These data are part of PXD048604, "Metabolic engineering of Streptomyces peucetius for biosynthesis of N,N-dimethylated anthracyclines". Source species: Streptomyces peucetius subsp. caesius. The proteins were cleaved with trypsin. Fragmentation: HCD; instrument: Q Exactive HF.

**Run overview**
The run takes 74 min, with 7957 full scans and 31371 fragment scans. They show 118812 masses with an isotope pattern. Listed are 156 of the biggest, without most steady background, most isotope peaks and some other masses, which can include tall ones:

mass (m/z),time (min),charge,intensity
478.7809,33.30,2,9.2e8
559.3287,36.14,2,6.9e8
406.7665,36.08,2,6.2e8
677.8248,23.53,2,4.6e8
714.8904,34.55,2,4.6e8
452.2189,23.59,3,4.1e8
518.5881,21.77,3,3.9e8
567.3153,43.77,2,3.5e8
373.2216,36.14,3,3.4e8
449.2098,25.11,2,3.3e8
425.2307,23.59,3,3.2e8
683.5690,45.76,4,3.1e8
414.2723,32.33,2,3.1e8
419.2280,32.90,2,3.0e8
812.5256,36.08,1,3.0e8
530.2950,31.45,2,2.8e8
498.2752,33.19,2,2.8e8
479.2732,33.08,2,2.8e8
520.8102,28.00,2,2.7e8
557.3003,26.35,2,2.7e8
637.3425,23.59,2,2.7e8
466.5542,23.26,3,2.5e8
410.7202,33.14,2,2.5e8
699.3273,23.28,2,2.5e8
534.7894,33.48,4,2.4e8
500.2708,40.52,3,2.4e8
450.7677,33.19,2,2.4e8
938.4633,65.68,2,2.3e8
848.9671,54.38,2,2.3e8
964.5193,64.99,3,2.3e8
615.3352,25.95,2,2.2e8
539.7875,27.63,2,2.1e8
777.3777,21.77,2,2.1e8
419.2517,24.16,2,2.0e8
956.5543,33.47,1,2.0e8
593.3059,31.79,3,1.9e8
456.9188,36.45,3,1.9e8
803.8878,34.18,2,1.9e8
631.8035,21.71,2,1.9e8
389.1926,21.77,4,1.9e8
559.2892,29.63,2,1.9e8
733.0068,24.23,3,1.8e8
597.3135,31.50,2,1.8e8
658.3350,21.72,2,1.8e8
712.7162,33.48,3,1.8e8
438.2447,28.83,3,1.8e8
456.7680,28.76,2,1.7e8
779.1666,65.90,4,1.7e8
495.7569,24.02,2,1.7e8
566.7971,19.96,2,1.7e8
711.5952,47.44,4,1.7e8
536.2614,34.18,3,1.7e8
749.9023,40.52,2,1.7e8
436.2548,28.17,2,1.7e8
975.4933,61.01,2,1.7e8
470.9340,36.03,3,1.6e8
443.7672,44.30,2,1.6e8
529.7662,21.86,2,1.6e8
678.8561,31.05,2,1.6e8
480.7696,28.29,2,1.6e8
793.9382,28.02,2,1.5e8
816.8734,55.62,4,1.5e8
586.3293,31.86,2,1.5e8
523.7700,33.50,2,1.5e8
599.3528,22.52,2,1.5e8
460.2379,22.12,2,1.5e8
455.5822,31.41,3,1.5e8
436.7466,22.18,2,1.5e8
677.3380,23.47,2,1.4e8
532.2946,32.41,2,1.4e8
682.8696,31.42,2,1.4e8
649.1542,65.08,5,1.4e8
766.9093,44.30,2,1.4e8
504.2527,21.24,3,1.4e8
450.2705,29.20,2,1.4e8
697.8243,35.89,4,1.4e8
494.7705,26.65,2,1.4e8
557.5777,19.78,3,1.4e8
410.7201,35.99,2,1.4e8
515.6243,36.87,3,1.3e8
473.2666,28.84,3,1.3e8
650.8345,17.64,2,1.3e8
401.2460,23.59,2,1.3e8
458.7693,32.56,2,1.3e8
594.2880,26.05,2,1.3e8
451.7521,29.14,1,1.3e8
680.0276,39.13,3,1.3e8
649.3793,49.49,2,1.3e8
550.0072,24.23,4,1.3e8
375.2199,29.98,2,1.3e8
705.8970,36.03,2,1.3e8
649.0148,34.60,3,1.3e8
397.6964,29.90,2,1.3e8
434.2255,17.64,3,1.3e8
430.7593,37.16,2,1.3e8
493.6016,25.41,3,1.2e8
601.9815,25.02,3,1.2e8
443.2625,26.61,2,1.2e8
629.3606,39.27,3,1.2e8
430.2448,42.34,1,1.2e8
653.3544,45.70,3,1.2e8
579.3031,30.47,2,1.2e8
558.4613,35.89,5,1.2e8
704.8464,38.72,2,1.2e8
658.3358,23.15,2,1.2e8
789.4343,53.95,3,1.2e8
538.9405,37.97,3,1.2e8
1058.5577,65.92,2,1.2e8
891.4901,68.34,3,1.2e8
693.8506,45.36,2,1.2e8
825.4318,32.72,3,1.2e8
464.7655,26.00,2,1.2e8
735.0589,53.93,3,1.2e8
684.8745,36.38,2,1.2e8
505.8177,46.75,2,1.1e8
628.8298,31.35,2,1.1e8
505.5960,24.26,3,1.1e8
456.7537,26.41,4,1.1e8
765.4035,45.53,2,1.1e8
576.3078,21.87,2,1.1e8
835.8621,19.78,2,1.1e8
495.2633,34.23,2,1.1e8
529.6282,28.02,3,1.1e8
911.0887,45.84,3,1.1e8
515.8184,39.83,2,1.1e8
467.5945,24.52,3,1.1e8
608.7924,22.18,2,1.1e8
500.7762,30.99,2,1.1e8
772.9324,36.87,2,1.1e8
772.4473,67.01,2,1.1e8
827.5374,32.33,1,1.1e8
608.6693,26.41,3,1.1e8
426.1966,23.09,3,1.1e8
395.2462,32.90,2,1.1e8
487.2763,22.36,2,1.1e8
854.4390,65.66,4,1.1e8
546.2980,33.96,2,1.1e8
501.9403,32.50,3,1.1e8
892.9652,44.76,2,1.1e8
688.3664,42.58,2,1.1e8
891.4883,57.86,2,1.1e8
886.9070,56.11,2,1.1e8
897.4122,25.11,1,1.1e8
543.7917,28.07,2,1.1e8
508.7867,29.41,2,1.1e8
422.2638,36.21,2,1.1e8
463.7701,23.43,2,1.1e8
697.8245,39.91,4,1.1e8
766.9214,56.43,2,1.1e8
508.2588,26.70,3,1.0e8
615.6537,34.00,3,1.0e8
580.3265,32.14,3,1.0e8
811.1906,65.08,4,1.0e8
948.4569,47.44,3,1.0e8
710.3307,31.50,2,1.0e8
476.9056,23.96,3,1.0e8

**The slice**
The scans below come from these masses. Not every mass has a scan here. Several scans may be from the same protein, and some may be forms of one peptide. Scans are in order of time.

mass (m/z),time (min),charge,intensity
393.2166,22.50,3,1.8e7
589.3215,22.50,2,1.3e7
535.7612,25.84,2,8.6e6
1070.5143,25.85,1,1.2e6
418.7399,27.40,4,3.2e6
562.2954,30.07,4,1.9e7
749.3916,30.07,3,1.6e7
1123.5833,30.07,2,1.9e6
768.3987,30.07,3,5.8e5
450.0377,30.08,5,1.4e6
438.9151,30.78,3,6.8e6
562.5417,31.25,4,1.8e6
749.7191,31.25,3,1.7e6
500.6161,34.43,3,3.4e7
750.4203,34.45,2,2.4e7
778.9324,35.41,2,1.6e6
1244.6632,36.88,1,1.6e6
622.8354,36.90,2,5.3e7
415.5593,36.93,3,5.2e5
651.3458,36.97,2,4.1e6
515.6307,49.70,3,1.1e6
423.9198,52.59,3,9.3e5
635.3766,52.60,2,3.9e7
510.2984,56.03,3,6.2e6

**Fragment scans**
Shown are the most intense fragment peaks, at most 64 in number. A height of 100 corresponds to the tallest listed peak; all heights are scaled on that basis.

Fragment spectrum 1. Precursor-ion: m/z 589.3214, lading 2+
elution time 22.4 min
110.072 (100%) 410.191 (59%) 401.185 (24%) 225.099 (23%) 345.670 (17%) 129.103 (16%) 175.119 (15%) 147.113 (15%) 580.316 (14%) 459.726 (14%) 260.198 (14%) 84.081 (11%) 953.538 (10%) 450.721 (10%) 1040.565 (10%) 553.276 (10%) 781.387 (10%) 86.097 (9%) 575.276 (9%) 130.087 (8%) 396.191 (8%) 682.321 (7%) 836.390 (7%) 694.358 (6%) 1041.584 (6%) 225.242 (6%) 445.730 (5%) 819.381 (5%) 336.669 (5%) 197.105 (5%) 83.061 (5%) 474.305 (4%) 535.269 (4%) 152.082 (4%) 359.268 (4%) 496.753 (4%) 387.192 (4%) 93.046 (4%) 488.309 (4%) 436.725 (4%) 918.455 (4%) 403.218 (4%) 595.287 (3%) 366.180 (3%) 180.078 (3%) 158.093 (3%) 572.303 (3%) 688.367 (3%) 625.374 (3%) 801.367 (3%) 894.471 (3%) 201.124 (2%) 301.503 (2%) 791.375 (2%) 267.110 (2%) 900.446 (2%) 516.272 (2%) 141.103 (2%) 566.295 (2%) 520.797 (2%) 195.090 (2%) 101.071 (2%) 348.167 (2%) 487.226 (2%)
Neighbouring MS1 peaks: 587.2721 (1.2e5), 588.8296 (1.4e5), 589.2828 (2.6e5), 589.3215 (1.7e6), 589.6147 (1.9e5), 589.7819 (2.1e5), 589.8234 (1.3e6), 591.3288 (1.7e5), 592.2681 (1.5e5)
Interpretation: HSGASLHEVIK
Confidence: very high
Protein: Integration host factor (OGH68_06040, A0ABY6I266)
Labelled peaks:
84.081: imm K-NH3
86.097: imm L/I
110.072: imm H
129.103: y1-H2O
130.087: y1-NH3
147.113: y1
197.105: a2
201.124: internal SL
225.099: b2
260.198: y2
267.110: internal HE
336.669: b7-H2O++
345.670: b7++
348.167: internal HEV-H2O
359.268: y3
366.180: internal HEV
401.185: b8-H2O++
410.191: b8++
450.721: b9-H2O++
459.726: b9++
488.309: y4
516.272: b10++
520.797: y10++
535.269: b6-H2O
553.276: b6
580.316: p-H2O++
625.374: y5
801.367: b8-H2O
819.381: b8
900.446: b9-H2O
918.455: b9
953.538: y9
1040.565: y10

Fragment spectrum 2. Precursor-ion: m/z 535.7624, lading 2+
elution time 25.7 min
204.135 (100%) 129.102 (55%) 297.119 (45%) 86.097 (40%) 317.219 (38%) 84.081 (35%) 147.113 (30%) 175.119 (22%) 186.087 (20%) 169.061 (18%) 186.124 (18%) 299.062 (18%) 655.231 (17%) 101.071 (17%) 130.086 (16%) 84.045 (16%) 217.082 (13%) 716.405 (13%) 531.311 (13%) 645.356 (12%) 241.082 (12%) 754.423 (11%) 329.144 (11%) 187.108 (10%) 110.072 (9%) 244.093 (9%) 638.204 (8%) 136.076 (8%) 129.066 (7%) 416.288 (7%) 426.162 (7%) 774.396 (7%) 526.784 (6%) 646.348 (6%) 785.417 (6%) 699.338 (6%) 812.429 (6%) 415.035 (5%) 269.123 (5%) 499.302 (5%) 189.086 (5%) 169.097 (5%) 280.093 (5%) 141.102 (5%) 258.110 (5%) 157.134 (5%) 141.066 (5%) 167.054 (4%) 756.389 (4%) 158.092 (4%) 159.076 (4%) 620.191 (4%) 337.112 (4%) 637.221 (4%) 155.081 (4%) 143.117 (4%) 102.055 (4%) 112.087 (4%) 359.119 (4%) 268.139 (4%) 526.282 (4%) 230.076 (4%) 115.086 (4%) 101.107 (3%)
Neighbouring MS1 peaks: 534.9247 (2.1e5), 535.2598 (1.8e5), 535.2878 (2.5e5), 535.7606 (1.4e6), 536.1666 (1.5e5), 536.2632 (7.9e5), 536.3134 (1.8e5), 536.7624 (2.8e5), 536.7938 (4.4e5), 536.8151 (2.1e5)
Interpretation: [Gln->pyro-Glu]-QGQENDVIGK
Confidence: very high
Protein: Integration host factor (OGH68_06040, A0ABY6I266)
Labelled peaks:
84.045: a1
84.081: imm K-NH3
86.097: imm L/I
101.071: imm Q
101.107: imm K
102.055: imm E
129.102: y1-H2O
130.086: y1-NH3
141.066: a2
147.113: y1
158.092: internal GQ-CO
169.061: b2
186.087: internal GQ
186.124: y2-H2O
187.108: y2-NH3
204.135: y2
230.076: internal ND
244.093: internal EN
258.110: internal QE
269.123: a3
280.093: b3-NH3
297.119: b3
317.219: y3
329.144: internal NDV
359.119: internal END
416.288: y4
426.162: b4
531.311: y5
637.221: b6-H2O
638.204: b6-NH3
645.356: y6
655.231: b6
756.389: y7-H2O
774.396: y7

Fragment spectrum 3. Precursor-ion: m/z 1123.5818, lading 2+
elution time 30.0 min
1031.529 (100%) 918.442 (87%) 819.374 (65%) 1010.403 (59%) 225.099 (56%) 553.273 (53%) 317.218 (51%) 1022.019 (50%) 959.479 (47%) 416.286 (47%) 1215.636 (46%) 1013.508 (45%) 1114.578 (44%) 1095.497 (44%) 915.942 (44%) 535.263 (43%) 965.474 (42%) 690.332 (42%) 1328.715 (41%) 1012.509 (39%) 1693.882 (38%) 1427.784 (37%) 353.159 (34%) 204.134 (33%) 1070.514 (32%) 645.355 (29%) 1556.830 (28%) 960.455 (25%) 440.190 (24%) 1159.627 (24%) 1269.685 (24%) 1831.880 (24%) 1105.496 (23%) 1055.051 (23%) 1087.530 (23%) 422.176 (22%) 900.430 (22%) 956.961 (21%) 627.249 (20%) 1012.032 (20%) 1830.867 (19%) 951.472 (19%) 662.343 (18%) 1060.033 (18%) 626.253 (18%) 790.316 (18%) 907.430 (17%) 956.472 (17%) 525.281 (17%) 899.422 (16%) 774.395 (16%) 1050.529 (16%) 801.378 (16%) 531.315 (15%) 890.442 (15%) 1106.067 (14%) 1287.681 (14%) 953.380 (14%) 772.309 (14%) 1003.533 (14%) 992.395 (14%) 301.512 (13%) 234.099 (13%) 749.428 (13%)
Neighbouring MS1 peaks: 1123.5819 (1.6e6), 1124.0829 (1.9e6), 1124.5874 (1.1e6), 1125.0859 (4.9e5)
Against scan 1, this peptide measures about 1068.52 Da heavier. Recurring here: that scan's b2, b6, b8 and b9. Moved by the same mass, divided by the ion's charge: that scan's b10++ to 1050.529 (b20++ here), y1 to 1215.636 (y11 here), y2 to 1328.715 (y12 here), y3 to 1427.784 (y13 here), y4 to 1556.830 (y14 here).
Interpretation: HSGASLHEVIKQGQENDVIGK
Confidence: very high
Protein: Integration host factor (OGH68_06040, A0ABY6I266)
Labelled peaks:
204.134: y2
225.099: b2
317.218: y3
353.159: b4
416.286: y4
422.176: b5-H2O
440.190: b5
525.281: a6
531.315: y5
535.263: b6-H2O
553.273: b6
645.355: y6
690.332: b7
774.395: y7
819.374: b8
900.430: b9-H2O
907.430: b17-NH3++
915.942: b17++
918.442: b9
956.472: b18-H2O++
956.961: b18-NH3++
959.479: y9
965.474: b18++
1003.533: a10
1013.508: b10-H2O
1022.019: b19++
1031.529: b10
1050.529: b20++
1055.051: y20++
1070.514: y10-NH3
1087.530: y10
1114.578: p-H2O++
1159.627: b11
1215.636: y11
1287.681: b12
1328.715: y12
1427.784: y13
1556.830: y14
1693.882: y15
1830.867: b17
1831.880: b17 iso1

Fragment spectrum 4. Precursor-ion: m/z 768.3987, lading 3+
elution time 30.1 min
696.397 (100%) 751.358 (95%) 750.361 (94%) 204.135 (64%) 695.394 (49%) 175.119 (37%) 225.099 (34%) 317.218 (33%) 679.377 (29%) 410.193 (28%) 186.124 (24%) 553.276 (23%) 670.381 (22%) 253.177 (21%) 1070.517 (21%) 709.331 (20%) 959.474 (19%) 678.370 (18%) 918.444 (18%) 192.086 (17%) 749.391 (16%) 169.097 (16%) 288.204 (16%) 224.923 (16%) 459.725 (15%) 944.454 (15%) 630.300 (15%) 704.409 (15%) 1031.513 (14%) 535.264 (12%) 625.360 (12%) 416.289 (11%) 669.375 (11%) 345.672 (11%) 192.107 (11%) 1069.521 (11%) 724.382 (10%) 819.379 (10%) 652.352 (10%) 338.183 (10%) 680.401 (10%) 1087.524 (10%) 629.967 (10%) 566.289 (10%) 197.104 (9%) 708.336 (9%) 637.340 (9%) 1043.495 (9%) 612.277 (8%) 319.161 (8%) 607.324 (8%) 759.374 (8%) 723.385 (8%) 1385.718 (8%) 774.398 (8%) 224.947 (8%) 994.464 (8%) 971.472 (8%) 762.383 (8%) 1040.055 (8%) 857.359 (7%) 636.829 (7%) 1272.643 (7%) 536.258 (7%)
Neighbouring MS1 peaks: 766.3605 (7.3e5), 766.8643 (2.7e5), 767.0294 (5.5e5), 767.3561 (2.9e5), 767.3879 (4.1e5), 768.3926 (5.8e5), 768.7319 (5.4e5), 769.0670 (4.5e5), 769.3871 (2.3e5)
Relative to scan 3, the neutral mass is about 57.03 Da heavier. The peaks in common include scan 3's b9, b10, y2, y3, y4, y7, y9 and y10. Moved by the same mass, divided by the ion's charge: that scan's b17++ to 944.454, y11 to 1272.643, y12 to 1385.718.
Interpretation: HSGASLHEVIK[Carbamidomethyl]QGQENDVIGK
Confidence: high
Protein: Integration host factor (OGH68_06040, A0ABY6I266)
Labelled peaks:
186.124: y2-H2O
197.104: a2
204.135: y2
225.099: b2
317.218: y3
338.183: internal SLH
345.672: b7++
410.193: b8++
416.289: y4
459.725: b9++
535.264: b6-H2O
553.276: b6
636.829: y11++
762.383: p-H2O+++
774.398: y7
819.379: b8
918.444: b9
944.454: b17++
959.474: y9
1031.513: b10
1040.055: y19++
1069.521: y10-H2O
1070.517: y10-NH3
1087.524: y10
1272.643: y11
1385.718: y12

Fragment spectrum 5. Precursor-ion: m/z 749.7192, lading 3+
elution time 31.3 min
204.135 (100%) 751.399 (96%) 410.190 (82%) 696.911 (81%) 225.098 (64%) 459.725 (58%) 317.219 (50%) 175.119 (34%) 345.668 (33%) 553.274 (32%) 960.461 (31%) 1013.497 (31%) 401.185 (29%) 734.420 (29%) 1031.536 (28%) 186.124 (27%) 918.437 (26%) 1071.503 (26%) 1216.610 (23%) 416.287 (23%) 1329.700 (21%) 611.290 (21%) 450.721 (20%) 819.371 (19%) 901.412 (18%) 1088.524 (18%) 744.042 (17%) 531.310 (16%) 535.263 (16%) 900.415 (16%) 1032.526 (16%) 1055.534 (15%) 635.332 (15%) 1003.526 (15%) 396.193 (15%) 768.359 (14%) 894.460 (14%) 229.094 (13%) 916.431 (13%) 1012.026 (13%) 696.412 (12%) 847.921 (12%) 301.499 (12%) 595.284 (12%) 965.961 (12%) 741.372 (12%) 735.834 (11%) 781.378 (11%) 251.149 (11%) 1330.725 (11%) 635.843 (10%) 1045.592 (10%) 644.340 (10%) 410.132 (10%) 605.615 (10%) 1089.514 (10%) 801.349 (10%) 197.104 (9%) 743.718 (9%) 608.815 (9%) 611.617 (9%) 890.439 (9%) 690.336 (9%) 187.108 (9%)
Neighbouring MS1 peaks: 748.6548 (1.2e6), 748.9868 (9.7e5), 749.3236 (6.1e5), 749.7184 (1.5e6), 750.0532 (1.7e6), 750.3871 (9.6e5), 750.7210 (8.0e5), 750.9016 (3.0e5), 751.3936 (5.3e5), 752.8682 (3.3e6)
Against scan 3, the neutral mass is about 0.99 Da heavier. The peaks in common include that scan's b7, b8, b9, b10, y2, y3, y4 and y5. Moved by the same mass, divided by the ion's charge: that scan's b17++ to 916.431, b18++ to 965.961, y9 to 960.461, y10 to 1088.524, y11 to 1216.610.
Interpretation: HSGASLHEVIKQGQEN[Deamidated]DVIGK
Confidence: high
Could also be: HSGASLHEVIKQGQ[Deamidated]ENDVIGK [very low]
Same sequence; the site is what is uncertain.
Protein: Integration host factor (OGH68_06040, A0ABY6I266)
Labelled peaks for the leading candidate:
186.124: y2-H2O
187.108: y2-NH3
197.104: a2
204.135: y2
225.098: b2
251.149: internal LH
317.219: y3
345.668: b7++
401.185: b8-H2O++
410.190: b8++
416.287: y4
450.721: b9-H2O++
459.725: b9++
531.310: y5
535.263: b6-H2O
553.274: b6
608.815: y11++
635.332: b12-H2O++
644.340: b12++
690.336: b7
743.718: p-H2O+++
744.042: p-NH3+++
819.371: b8
916.431: b17++
918.437: b9
960.461: y9
965.961: b18++
1003.526: y19-NH3++
1012.026: y19++
1031.536: b10
1055.534: y20++
1071.503: y10-NH3
1088.524: y10
1216.610: y11
1329.700: y12

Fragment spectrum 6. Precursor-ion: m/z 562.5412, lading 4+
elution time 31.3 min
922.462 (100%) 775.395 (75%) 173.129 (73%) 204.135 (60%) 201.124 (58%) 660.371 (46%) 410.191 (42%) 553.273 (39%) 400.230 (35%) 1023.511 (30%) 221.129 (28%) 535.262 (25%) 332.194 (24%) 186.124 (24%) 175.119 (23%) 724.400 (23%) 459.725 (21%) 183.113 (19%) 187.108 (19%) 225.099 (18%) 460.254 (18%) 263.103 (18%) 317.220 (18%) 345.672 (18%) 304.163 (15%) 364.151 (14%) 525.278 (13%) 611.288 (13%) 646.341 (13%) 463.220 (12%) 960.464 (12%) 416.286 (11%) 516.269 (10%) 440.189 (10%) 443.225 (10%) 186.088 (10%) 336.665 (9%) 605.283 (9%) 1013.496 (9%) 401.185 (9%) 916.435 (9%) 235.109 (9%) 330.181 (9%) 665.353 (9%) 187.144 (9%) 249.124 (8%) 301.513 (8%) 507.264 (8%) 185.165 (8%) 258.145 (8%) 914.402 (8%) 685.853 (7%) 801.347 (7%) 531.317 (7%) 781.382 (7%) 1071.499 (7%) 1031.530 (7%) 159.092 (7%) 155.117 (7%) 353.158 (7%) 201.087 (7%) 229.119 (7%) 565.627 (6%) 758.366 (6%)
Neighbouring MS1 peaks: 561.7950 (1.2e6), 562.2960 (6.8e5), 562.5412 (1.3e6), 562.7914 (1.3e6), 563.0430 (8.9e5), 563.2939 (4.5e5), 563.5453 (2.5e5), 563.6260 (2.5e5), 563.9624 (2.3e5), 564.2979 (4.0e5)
The same neutral mass as scan 5, at another charge and at about the same time. Recurring here: scan 5's b9++, b10, b17++, y2, y3, y4, y5 and y9.
Interpretation: HSGASLHEVIKQGQEN[Deamidated]DVIGK
Confidence: very high
Protein: Integration host factor (OGH68_06040, A0ABY6I266)
Labelled peaks:
173.129: internal SL-CO
183.113: internal SL-H2O
186.088: internal QG
186.124: y2-H2O
187.108: y2-NH3
201.124: internal SL
204.135: y2
225.099: b2
229.119: internal EV
317.220: y3
336.665: b7-H2O++
345.672: b7++
353.158: b4
401.185: b8-H2O++
410.191: b8++
416.286: y4
440.189: b5
443.225: y8-H2O++
459.725: b9++
507.264: b10-H2O++
516.269: b10++
525.278: a6
531.317: y5
535.262: b6-H2O
553.273: b6
565.627: y15+++
611.288: b17+++
646.341: y6
665.353: y12++
758.366: y7-NH3
775.395: y7
916.435: b17++
960.464: y9
1013.496: b19-H2O++
1031.530: b10
1071.499: y10-NH3

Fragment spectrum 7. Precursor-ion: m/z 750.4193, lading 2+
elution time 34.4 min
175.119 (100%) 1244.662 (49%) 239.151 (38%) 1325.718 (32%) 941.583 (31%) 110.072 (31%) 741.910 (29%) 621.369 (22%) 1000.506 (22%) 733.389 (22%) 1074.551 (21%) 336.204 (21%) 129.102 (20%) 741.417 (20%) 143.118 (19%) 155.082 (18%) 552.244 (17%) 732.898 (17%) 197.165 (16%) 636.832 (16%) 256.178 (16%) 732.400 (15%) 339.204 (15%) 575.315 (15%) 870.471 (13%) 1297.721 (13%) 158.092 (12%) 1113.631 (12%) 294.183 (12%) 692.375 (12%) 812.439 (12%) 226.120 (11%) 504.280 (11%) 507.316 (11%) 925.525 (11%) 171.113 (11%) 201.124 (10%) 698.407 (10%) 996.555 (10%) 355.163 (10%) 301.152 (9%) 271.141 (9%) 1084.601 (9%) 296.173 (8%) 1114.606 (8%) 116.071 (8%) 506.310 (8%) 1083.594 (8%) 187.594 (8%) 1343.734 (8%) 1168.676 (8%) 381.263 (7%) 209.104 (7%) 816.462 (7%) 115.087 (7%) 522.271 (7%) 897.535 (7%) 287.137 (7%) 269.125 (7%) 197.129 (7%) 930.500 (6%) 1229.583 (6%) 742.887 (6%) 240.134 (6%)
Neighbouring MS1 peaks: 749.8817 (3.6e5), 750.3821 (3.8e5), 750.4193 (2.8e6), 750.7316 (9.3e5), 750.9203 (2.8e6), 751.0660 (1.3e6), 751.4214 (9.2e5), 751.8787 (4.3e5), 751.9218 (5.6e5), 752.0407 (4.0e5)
Interpretation: VRGLGSNQIASLER
Confidence: very high
Protein: Integration host factor (OGH68_06040, A0ABY6I266)
Labelled peaks:
143.118: internal GL-CO
158.092: y1-NH3
171.113: internal GL
175.119: y1
201.124: internal SL
239.151: b2-NH3
256.178: b2
287.137: y2-NH3
296.173: b3-NH3
504.280: y4
575.315: y5
692.375: y13-NH3++
741.417: p-H2O++
741.910: p-NH3++
812.439: b8
816.462: y7
925.525: b9
930.500: y8
996.555: b10
1000.506: y9-NH3
1074.551: y10
1083.594: b11
1084.601: b11 iso1
1244.662: y12
1297.721: a13
1325.718: b13

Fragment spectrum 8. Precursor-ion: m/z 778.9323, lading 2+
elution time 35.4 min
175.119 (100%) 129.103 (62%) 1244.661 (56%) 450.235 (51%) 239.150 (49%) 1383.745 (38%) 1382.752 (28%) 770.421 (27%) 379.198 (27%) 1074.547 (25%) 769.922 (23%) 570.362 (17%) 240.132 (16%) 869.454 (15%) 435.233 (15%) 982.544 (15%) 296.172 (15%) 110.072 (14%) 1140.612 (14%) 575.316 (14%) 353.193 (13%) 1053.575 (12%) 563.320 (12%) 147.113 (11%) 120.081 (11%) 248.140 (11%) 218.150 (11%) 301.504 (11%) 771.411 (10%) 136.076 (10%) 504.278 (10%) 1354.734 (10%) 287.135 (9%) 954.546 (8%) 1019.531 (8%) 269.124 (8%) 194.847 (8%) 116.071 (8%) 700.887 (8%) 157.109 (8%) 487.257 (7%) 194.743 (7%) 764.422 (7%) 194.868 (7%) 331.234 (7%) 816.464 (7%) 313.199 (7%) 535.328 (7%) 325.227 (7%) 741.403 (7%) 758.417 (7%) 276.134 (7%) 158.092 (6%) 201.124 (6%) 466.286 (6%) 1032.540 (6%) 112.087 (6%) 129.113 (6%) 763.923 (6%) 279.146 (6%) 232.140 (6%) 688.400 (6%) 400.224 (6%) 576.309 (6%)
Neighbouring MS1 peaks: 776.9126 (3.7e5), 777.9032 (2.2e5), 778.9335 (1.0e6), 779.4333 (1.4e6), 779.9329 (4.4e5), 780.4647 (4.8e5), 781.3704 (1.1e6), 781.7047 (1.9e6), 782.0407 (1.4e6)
Against scan 7, this peptide measures about 57.03 Da heavier. Shared peaks include that scan's y1, y4, y5, y7, y10 and y12. Moved by the same mass: scan 7's b2 to 313.199, b8 to 869.454, b9 to 982.544, b10 to 1053.575, b11 to 1140.612.
Interpretation: [Carbamidomethyl]-VRGLGSNQIASLER
Confidence: moderate
Protein: Integration host factor (OGH68_06040, A0ABY6I266), if the peptide is right
Labelled peaks:
112.087: imm R-NH3
129.103: a1
129.113: imm R
157.109: y1-H2O
158.092: y1-NH3
175.119: y1
201.124: internal SL
287.135: y2-NH3
296.172: b2-NH3
313.199: b2
353.193: b3-NH3
400.224: y3-NH3
435.233: b8++
487.257: y4-NH3
504.278: y4
575.316: y5
688.400: y6
700.887: y13++
741.403: b7
769.922: p-H2O++
770.421: p-NH3++
816.464: y7
869.454: b8
954.546: a9
982.544: b9
1053.575: b10
1074.547: y10
1140.612: b11
1244.661: y12
1382.752: b13
1383.745: y13-NH3

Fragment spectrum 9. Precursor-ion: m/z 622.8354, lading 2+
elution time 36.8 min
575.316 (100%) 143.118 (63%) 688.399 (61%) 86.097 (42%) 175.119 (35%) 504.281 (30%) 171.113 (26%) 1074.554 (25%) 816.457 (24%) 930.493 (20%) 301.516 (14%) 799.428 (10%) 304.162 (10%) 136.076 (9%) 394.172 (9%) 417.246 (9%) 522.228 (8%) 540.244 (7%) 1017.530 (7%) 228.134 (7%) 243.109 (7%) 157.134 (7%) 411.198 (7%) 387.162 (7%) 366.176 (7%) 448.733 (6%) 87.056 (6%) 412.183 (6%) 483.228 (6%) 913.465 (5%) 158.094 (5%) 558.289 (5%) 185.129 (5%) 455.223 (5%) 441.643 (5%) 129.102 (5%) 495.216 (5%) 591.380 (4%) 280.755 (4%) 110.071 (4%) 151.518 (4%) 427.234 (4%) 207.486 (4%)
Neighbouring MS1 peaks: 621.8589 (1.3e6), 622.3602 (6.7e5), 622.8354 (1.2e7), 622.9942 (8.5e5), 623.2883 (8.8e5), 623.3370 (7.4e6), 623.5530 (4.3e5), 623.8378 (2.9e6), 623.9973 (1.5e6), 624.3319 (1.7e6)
Against scan 7, this peptide measures about 255.17 Da lighter. Shared peaks include scan 7's y1, y4, y5, y7, y8 and y10.
Interpretation: GLGSNQIASLER
Confidence: very high
Protein: Integration host factor (OGH68_06040, A0ABY6I266)
Labelled peaks:
86.097: imm L/I
87.056: imm N
143.118: a2
157.134: internal IA-CO
158.094: y1-NH3
171.113: b2
175.119: y1
185.129: internal IA
228.134: b3
243.109: internal NQ
304.162: y2
387.162: internal GSNQ
411.198: b5-H2O
412.183: b5-NH3
417.246: y3
504.281: y4
540.244: b6-NH3
558.289: y5-NH3
575.316: y5
688.399: y6
799.428: y7-NH3
816.457: y7
913.465: y8-NH3
930.493: y8
1017.530: y9
1074.554: y10

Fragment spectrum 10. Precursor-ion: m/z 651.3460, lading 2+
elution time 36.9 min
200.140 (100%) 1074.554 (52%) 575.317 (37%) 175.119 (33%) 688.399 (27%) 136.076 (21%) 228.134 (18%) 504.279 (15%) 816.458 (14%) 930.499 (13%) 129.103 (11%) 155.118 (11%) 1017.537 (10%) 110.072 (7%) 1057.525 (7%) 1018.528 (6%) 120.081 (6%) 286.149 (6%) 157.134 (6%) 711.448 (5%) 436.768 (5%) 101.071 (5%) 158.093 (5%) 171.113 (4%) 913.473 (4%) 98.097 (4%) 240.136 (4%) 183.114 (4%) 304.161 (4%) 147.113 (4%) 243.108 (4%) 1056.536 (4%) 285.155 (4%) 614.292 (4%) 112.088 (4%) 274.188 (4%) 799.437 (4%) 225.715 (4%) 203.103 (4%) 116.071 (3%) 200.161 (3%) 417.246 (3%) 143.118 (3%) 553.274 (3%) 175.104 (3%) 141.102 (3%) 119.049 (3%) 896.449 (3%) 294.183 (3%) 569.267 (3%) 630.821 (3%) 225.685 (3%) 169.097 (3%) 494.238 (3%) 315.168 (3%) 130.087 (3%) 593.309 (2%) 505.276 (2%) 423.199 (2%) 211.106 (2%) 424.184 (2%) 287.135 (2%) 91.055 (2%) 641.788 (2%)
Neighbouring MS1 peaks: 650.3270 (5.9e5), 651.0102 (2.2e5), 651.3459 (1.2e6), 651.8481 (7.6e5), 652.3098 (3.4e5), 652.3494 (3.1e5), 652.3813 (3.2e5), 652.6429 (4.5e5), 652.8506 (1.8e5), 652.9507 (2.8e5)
Compared with scan 9, the neutral mass is about 57.02 Da heavier. The peaks in common include scan 9's y3, y4, y5, y6, y7, y8, y9 and y10. Moved by the same mass: that scan's b2 to 228.134, b3 to 285.155.
Interpretation: [Carbamidomethyl]-GLGSNQIASLER
Confidence: moderate
Protein: Integration host factor (OGH68_06040, A0ABY6I266), if the peptide is right
Labelled peaks:
101.071: imm Q
112.088: imm R-NH3
143.118: internal LG-CO
158.093: y1-NH3
171.113: internal LG
175.119: y1
200.140: a2
228.134: b2
243.108: internal NQ
285.155: b3
286.149: y2-H2O
287.135: y2-NH3
304.161: y2
417.246: y3
504.279: y4
575.317: y5
614.292: b6
688.399: y6
799.437: y7-NH3
816.458: y7
913.473: y8-NH3
930.499: y8
1017.537: y9
1056.536: y10-H2O
1057.525: y10-NH3
1074.554: y10

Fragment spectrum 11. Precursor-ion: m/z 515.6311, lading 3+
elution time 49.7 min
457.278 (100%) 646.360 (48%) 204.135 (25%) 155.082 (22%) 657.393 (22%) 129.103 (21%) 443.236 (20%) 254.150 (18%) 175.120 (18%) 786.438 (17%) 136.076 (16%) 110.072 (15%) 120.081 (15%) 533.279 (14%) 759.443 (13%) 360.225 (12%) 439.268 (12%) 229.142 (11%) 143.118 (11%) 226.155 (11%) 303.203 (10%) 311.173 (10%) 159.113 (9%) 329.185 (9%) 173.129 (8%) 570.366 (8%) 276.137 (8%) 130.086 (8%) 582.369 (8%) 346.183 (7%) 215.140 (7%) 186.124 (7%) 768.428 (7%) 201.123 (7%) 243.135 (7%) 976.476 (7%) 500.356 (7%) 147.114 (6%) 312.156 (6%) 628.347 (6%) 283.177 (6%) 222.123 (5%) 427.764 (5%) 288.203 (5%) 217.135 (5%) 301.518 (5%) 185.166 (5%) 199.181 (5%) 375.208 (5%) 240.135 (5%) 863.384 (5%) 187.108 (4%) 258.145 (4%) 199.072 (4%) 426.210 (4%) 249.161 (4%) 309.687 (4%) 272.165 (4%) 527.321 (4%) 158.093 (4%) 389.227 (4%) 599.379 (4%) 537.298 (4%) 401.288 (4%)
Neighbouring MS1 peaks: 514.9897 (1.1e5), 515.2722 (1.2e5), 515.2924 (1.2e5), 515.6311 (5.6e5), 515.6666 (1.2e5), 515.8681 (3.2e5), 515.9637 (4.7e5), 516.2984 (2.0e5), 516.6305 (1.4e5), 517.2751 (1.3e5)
Interpretation: M[Oxidation]KVSALLESLPGVGK
Confidence: very high
Protein: Integration host factor (OGH68_06040, A0ABY6I266)
Labelled peaks:
129.103: y1-H2O
130.086: y1-NH3
147.114: y1
155.082: internal PG
173.129: internal SL-CO
186.124: y2-H2O
187.108: y2-NH3
201.123: internal SL
204.135: y2
215.140: internal LE-CO
229.142: y5++
240.135: internal VSA-H2O
243.135: internal LE
254.150: internal PGV
258.145: internal VSA
276.137: b2
303.203: y3
311.173: internal PGVG
360.225: y4
375.208: b3
457.278: y5
533.279: b5
570.366: y6
628.347: b6-H2O
646.360: b6
657.393: y7
759.443: b7
768.428: y8-H2O
786.438: y8

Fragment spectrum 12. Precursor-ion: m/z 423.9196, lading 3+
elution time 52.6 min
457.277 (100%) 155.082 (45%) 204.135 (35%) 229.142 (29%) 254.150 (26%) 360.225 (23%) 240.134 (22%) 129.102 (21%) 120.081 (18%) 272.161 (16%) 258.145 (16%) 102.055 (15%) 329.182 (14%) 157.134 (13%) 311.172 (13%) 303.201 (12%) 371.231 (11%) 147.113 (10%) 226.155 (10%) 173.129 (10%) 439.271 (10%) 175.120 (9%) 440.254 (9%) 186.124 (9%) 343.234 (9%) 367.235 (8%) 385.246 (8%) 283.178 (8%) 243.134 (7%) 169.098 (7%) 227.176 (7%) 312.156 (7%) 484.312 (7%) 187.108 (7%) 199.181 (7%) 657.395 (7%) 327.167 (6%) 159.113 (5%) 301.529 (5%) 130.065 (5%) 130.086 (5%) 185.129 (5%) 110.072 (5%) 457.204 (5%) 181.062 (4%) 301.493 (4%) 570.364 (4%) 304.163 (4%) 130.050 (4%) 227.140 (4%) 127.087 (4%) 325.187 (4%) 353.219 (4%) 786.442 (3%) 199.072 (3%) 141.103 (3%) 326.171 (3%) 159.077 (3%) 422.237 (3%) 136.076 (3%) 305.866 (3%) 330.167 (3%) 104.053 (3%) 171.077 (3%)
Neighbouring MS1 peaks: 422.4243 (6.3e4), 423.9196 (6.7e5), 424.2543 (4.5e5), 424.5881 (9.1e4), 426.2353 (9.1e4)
Compared with scan 11, this peptide measures about 275.13 Da lighter. Shared peaks include that scan's y2, y3, y4, y5, y5++, y6, y7 and y8. Moved by the same mass: that scan's b5 to 258.145 (b3 here), b6 to 371.231 (b4 here), b7 to 484.312 (b5 here).
Interpretation: VSALLESLPGVGK
Confidence: very high
Protein: Integration host factor (OGH68_06040, A0ABY6I266)
Labelled peaks:
102.055: imm E
127.087: internal PG-CO
129.102: y1-H2O
130.086: y1-NH3
147.113: y1
155.082: internal PG
157.134: internal AL-CO
159.077: internal SA
159.113: a2
169.098: b2-H2O
185.129: internal AL
186.124: y2-H2O
187.108: b2
199.181: internal LL-CO
204.135: y2
227.176: internal LL
229.142: y5++
240.134: b3-H2O
243.134: internal LE
254.150: internal PGV
258.145: b3
272.161: internal SAL
303.201: y3
311.172: internal PGVG
312.156: internal LES-H2O
330.167: internal LES
343.234: a4
353.219: b4-H2O
360.225: y4
367.235: internal LPGV
371.231: b4
385.246: internal SALL
440.254: y5-NH3
457.277: y5
484.312: b5
570.364: y6
657.395: y7
786.442: y8

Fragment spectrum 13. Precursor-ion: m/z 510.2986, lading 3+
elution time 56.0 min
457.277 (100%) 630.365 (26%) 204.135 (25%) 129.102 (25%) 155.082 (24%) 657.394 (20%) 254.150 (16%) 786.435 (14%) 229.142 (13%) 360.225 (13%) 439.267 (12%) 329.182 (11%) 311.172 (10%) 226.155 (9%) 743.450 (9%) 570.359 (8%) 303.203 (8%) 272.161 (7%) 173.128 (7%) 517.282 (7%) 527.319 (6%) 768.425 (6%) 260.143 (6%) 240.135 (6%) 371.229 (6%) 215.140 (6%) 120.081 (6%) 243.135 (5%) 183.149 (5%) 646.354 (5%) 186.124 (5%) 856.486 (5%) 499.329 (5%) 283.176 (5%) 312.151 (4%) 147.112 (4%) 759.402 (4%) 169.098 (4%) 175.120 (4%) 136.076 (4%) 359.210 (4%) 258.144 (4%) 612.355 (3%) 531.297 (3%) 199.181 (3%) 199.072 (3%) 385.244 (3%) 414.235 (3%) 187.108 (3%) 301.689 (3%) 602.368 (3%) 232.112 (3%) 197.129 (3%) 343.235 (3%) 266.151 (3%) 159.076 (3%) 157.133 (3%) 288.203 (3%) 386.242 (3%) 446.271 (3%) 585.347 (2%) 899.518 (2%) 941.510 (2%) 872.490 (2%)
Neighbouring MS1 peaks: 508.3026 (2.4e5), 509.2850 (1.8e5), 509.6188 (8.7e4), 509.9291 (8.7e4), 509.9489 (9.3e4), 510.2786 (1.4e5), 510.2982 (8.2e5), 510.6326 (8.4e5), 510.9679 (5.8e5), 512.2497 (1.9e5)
Compared with scan 11, the neutral mass is about 16.00 Da lighter. The peaks in common include that scan's y2, y3, y4, y5, y5++, y6, y7 and y8. Moved by the same mass: scan 11's b2 to 260.143, b3 to 359.210, b5 to 517.282, b6 to 630.365, b7 to 743.450.
Interpretation: MKVSALLESLPGVGK
Confidence: very high
Protein: Integration host factor (OGH68_06040, A0ABY6I266)
Labelled peaks:
129.102: y1-H2O
147.112: y1
155.082: internal PG
159.076: internal SA
186.124: y2-H2O
187.108: y2-NH3
204.135: y2
215.140: internal LE-CO
229.142: y5++
240.135: internal VSA-H2O
243.135: internal LE
254.150: internal PGV
258.144: internal VSA
260.143: b2
272.161: internal SAL
303.203: y3
311.172: internal PGVG
359.210: b3
360.225: y4
371.229: internal VSAL
385.244: internal SALL
386.242: internal KVSA
457.277: y5
517.282: b5
570.359: y6
602.368: a6
612.355: b6-H2O
630.365: b6
657.394: y7
743.450: b7
768.425: y8-H2O
786.435: y8
872.490: b8
899.518: y9
941.510: b9-H2O

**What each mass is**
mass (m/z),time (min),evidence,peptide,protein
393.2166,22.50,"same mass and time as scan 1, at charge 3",HSGASLHEVIK,Integration host factor (A0ABY6I266)
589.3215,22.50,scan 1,HSGASLHEVIK,Integration host factor (A0ABY6I266)
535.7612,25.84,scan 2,[Gln->pyro-Glu]-QGQENDVIGK,Integration host factor (A0ABY6I266)
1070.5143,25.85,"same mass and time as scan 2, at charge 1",[Gln->pyro-Glu]-QGQENDVIGK,Integration host factor (A0ABY6I266)
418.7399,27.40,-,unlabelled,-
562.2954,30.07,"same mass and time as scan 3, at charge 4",HSGASLHEVIKQGQENDVIGK,Integration host factor (A0ABY6I266)
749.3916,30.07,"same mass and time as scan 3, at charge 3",HSGASLHEVIKQGQENDVIGK,Integration host factor (A0ABY6I266)
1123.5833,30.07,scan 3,HSGASLHEVIKQGQENDVIGK,Integration host factor (A0ABY6I266)
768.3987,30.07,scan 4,HSGASLHEVIK[Carbamidomethyl]QGQENDVIGK,Integration host factor (A0ABY6I266)
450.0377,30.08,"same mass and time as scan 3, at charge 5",HSGASLHEVIKQGQENDVIGK,Integration host factor (A0ABY6I266)
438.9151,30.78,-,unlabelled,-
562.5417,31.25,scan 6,HSGASLHEVIKQGQEN[Deamidated]DVIGK,Integration host factor (A0ABY6I266)
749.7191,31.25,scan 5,HSGASLHEVIKQGQEN[Deamidated]DVIGK (site uncertain),Integration host factor (A0ABY6I266)
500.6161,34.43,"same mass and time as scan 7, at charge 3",VRGLGSNQIASLER,Integration host factor (A0ABY6I266)
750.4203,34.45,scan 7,VRGLGSNQIASLER,Integration host factor (A0ABY6I266)
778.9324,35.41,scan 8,[Carbamidomethyl]-VRGLGSNQIASLER (uncertain),"Integration host factor (A0ABY6I266), if the peptide is right"
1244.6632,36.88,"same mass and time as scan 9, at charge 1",GLGSNQIASLER,Integration host factor (A0ABY6I266)
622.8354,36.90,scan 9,GLGSNQIASLER,Integration host factor (A0ABY6I266)
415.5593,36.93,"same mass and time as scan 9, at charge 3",GLGSNQIASLER,Integration host factor (A0ABY6I266)
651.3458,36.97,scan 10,[Carbamidomethyl]-GLGSNQIASLER (uncertain),"Integration host factor (A0ABY6I266), if the peptide is right"
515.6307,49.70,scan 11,M[Oxidation]KVSALLESLPGVGK,Integration host factor (A0ABY6I266)
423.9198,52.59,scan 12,VSALLESLPGVGK,Integration host factor (A0ABY6I266)
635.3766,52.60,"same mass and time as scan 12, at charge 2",VSALLESLPGVGK,Integration host factor (A0ABY6I266)
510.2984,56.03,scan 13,MKVSALLESLPGVGK,Integration host factor (A0ABY6I266)

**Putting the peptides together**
- Scans 1, 2, 3, 4, 5, 6, 7, 9, 11, 12 and 13: 7 peptides of Integration host factor (OGH68_06040, A0ABY6I266). These scans cover residues 34-69 and 87-100 of its 107 residues. Scans 8 and 10 may belong here too.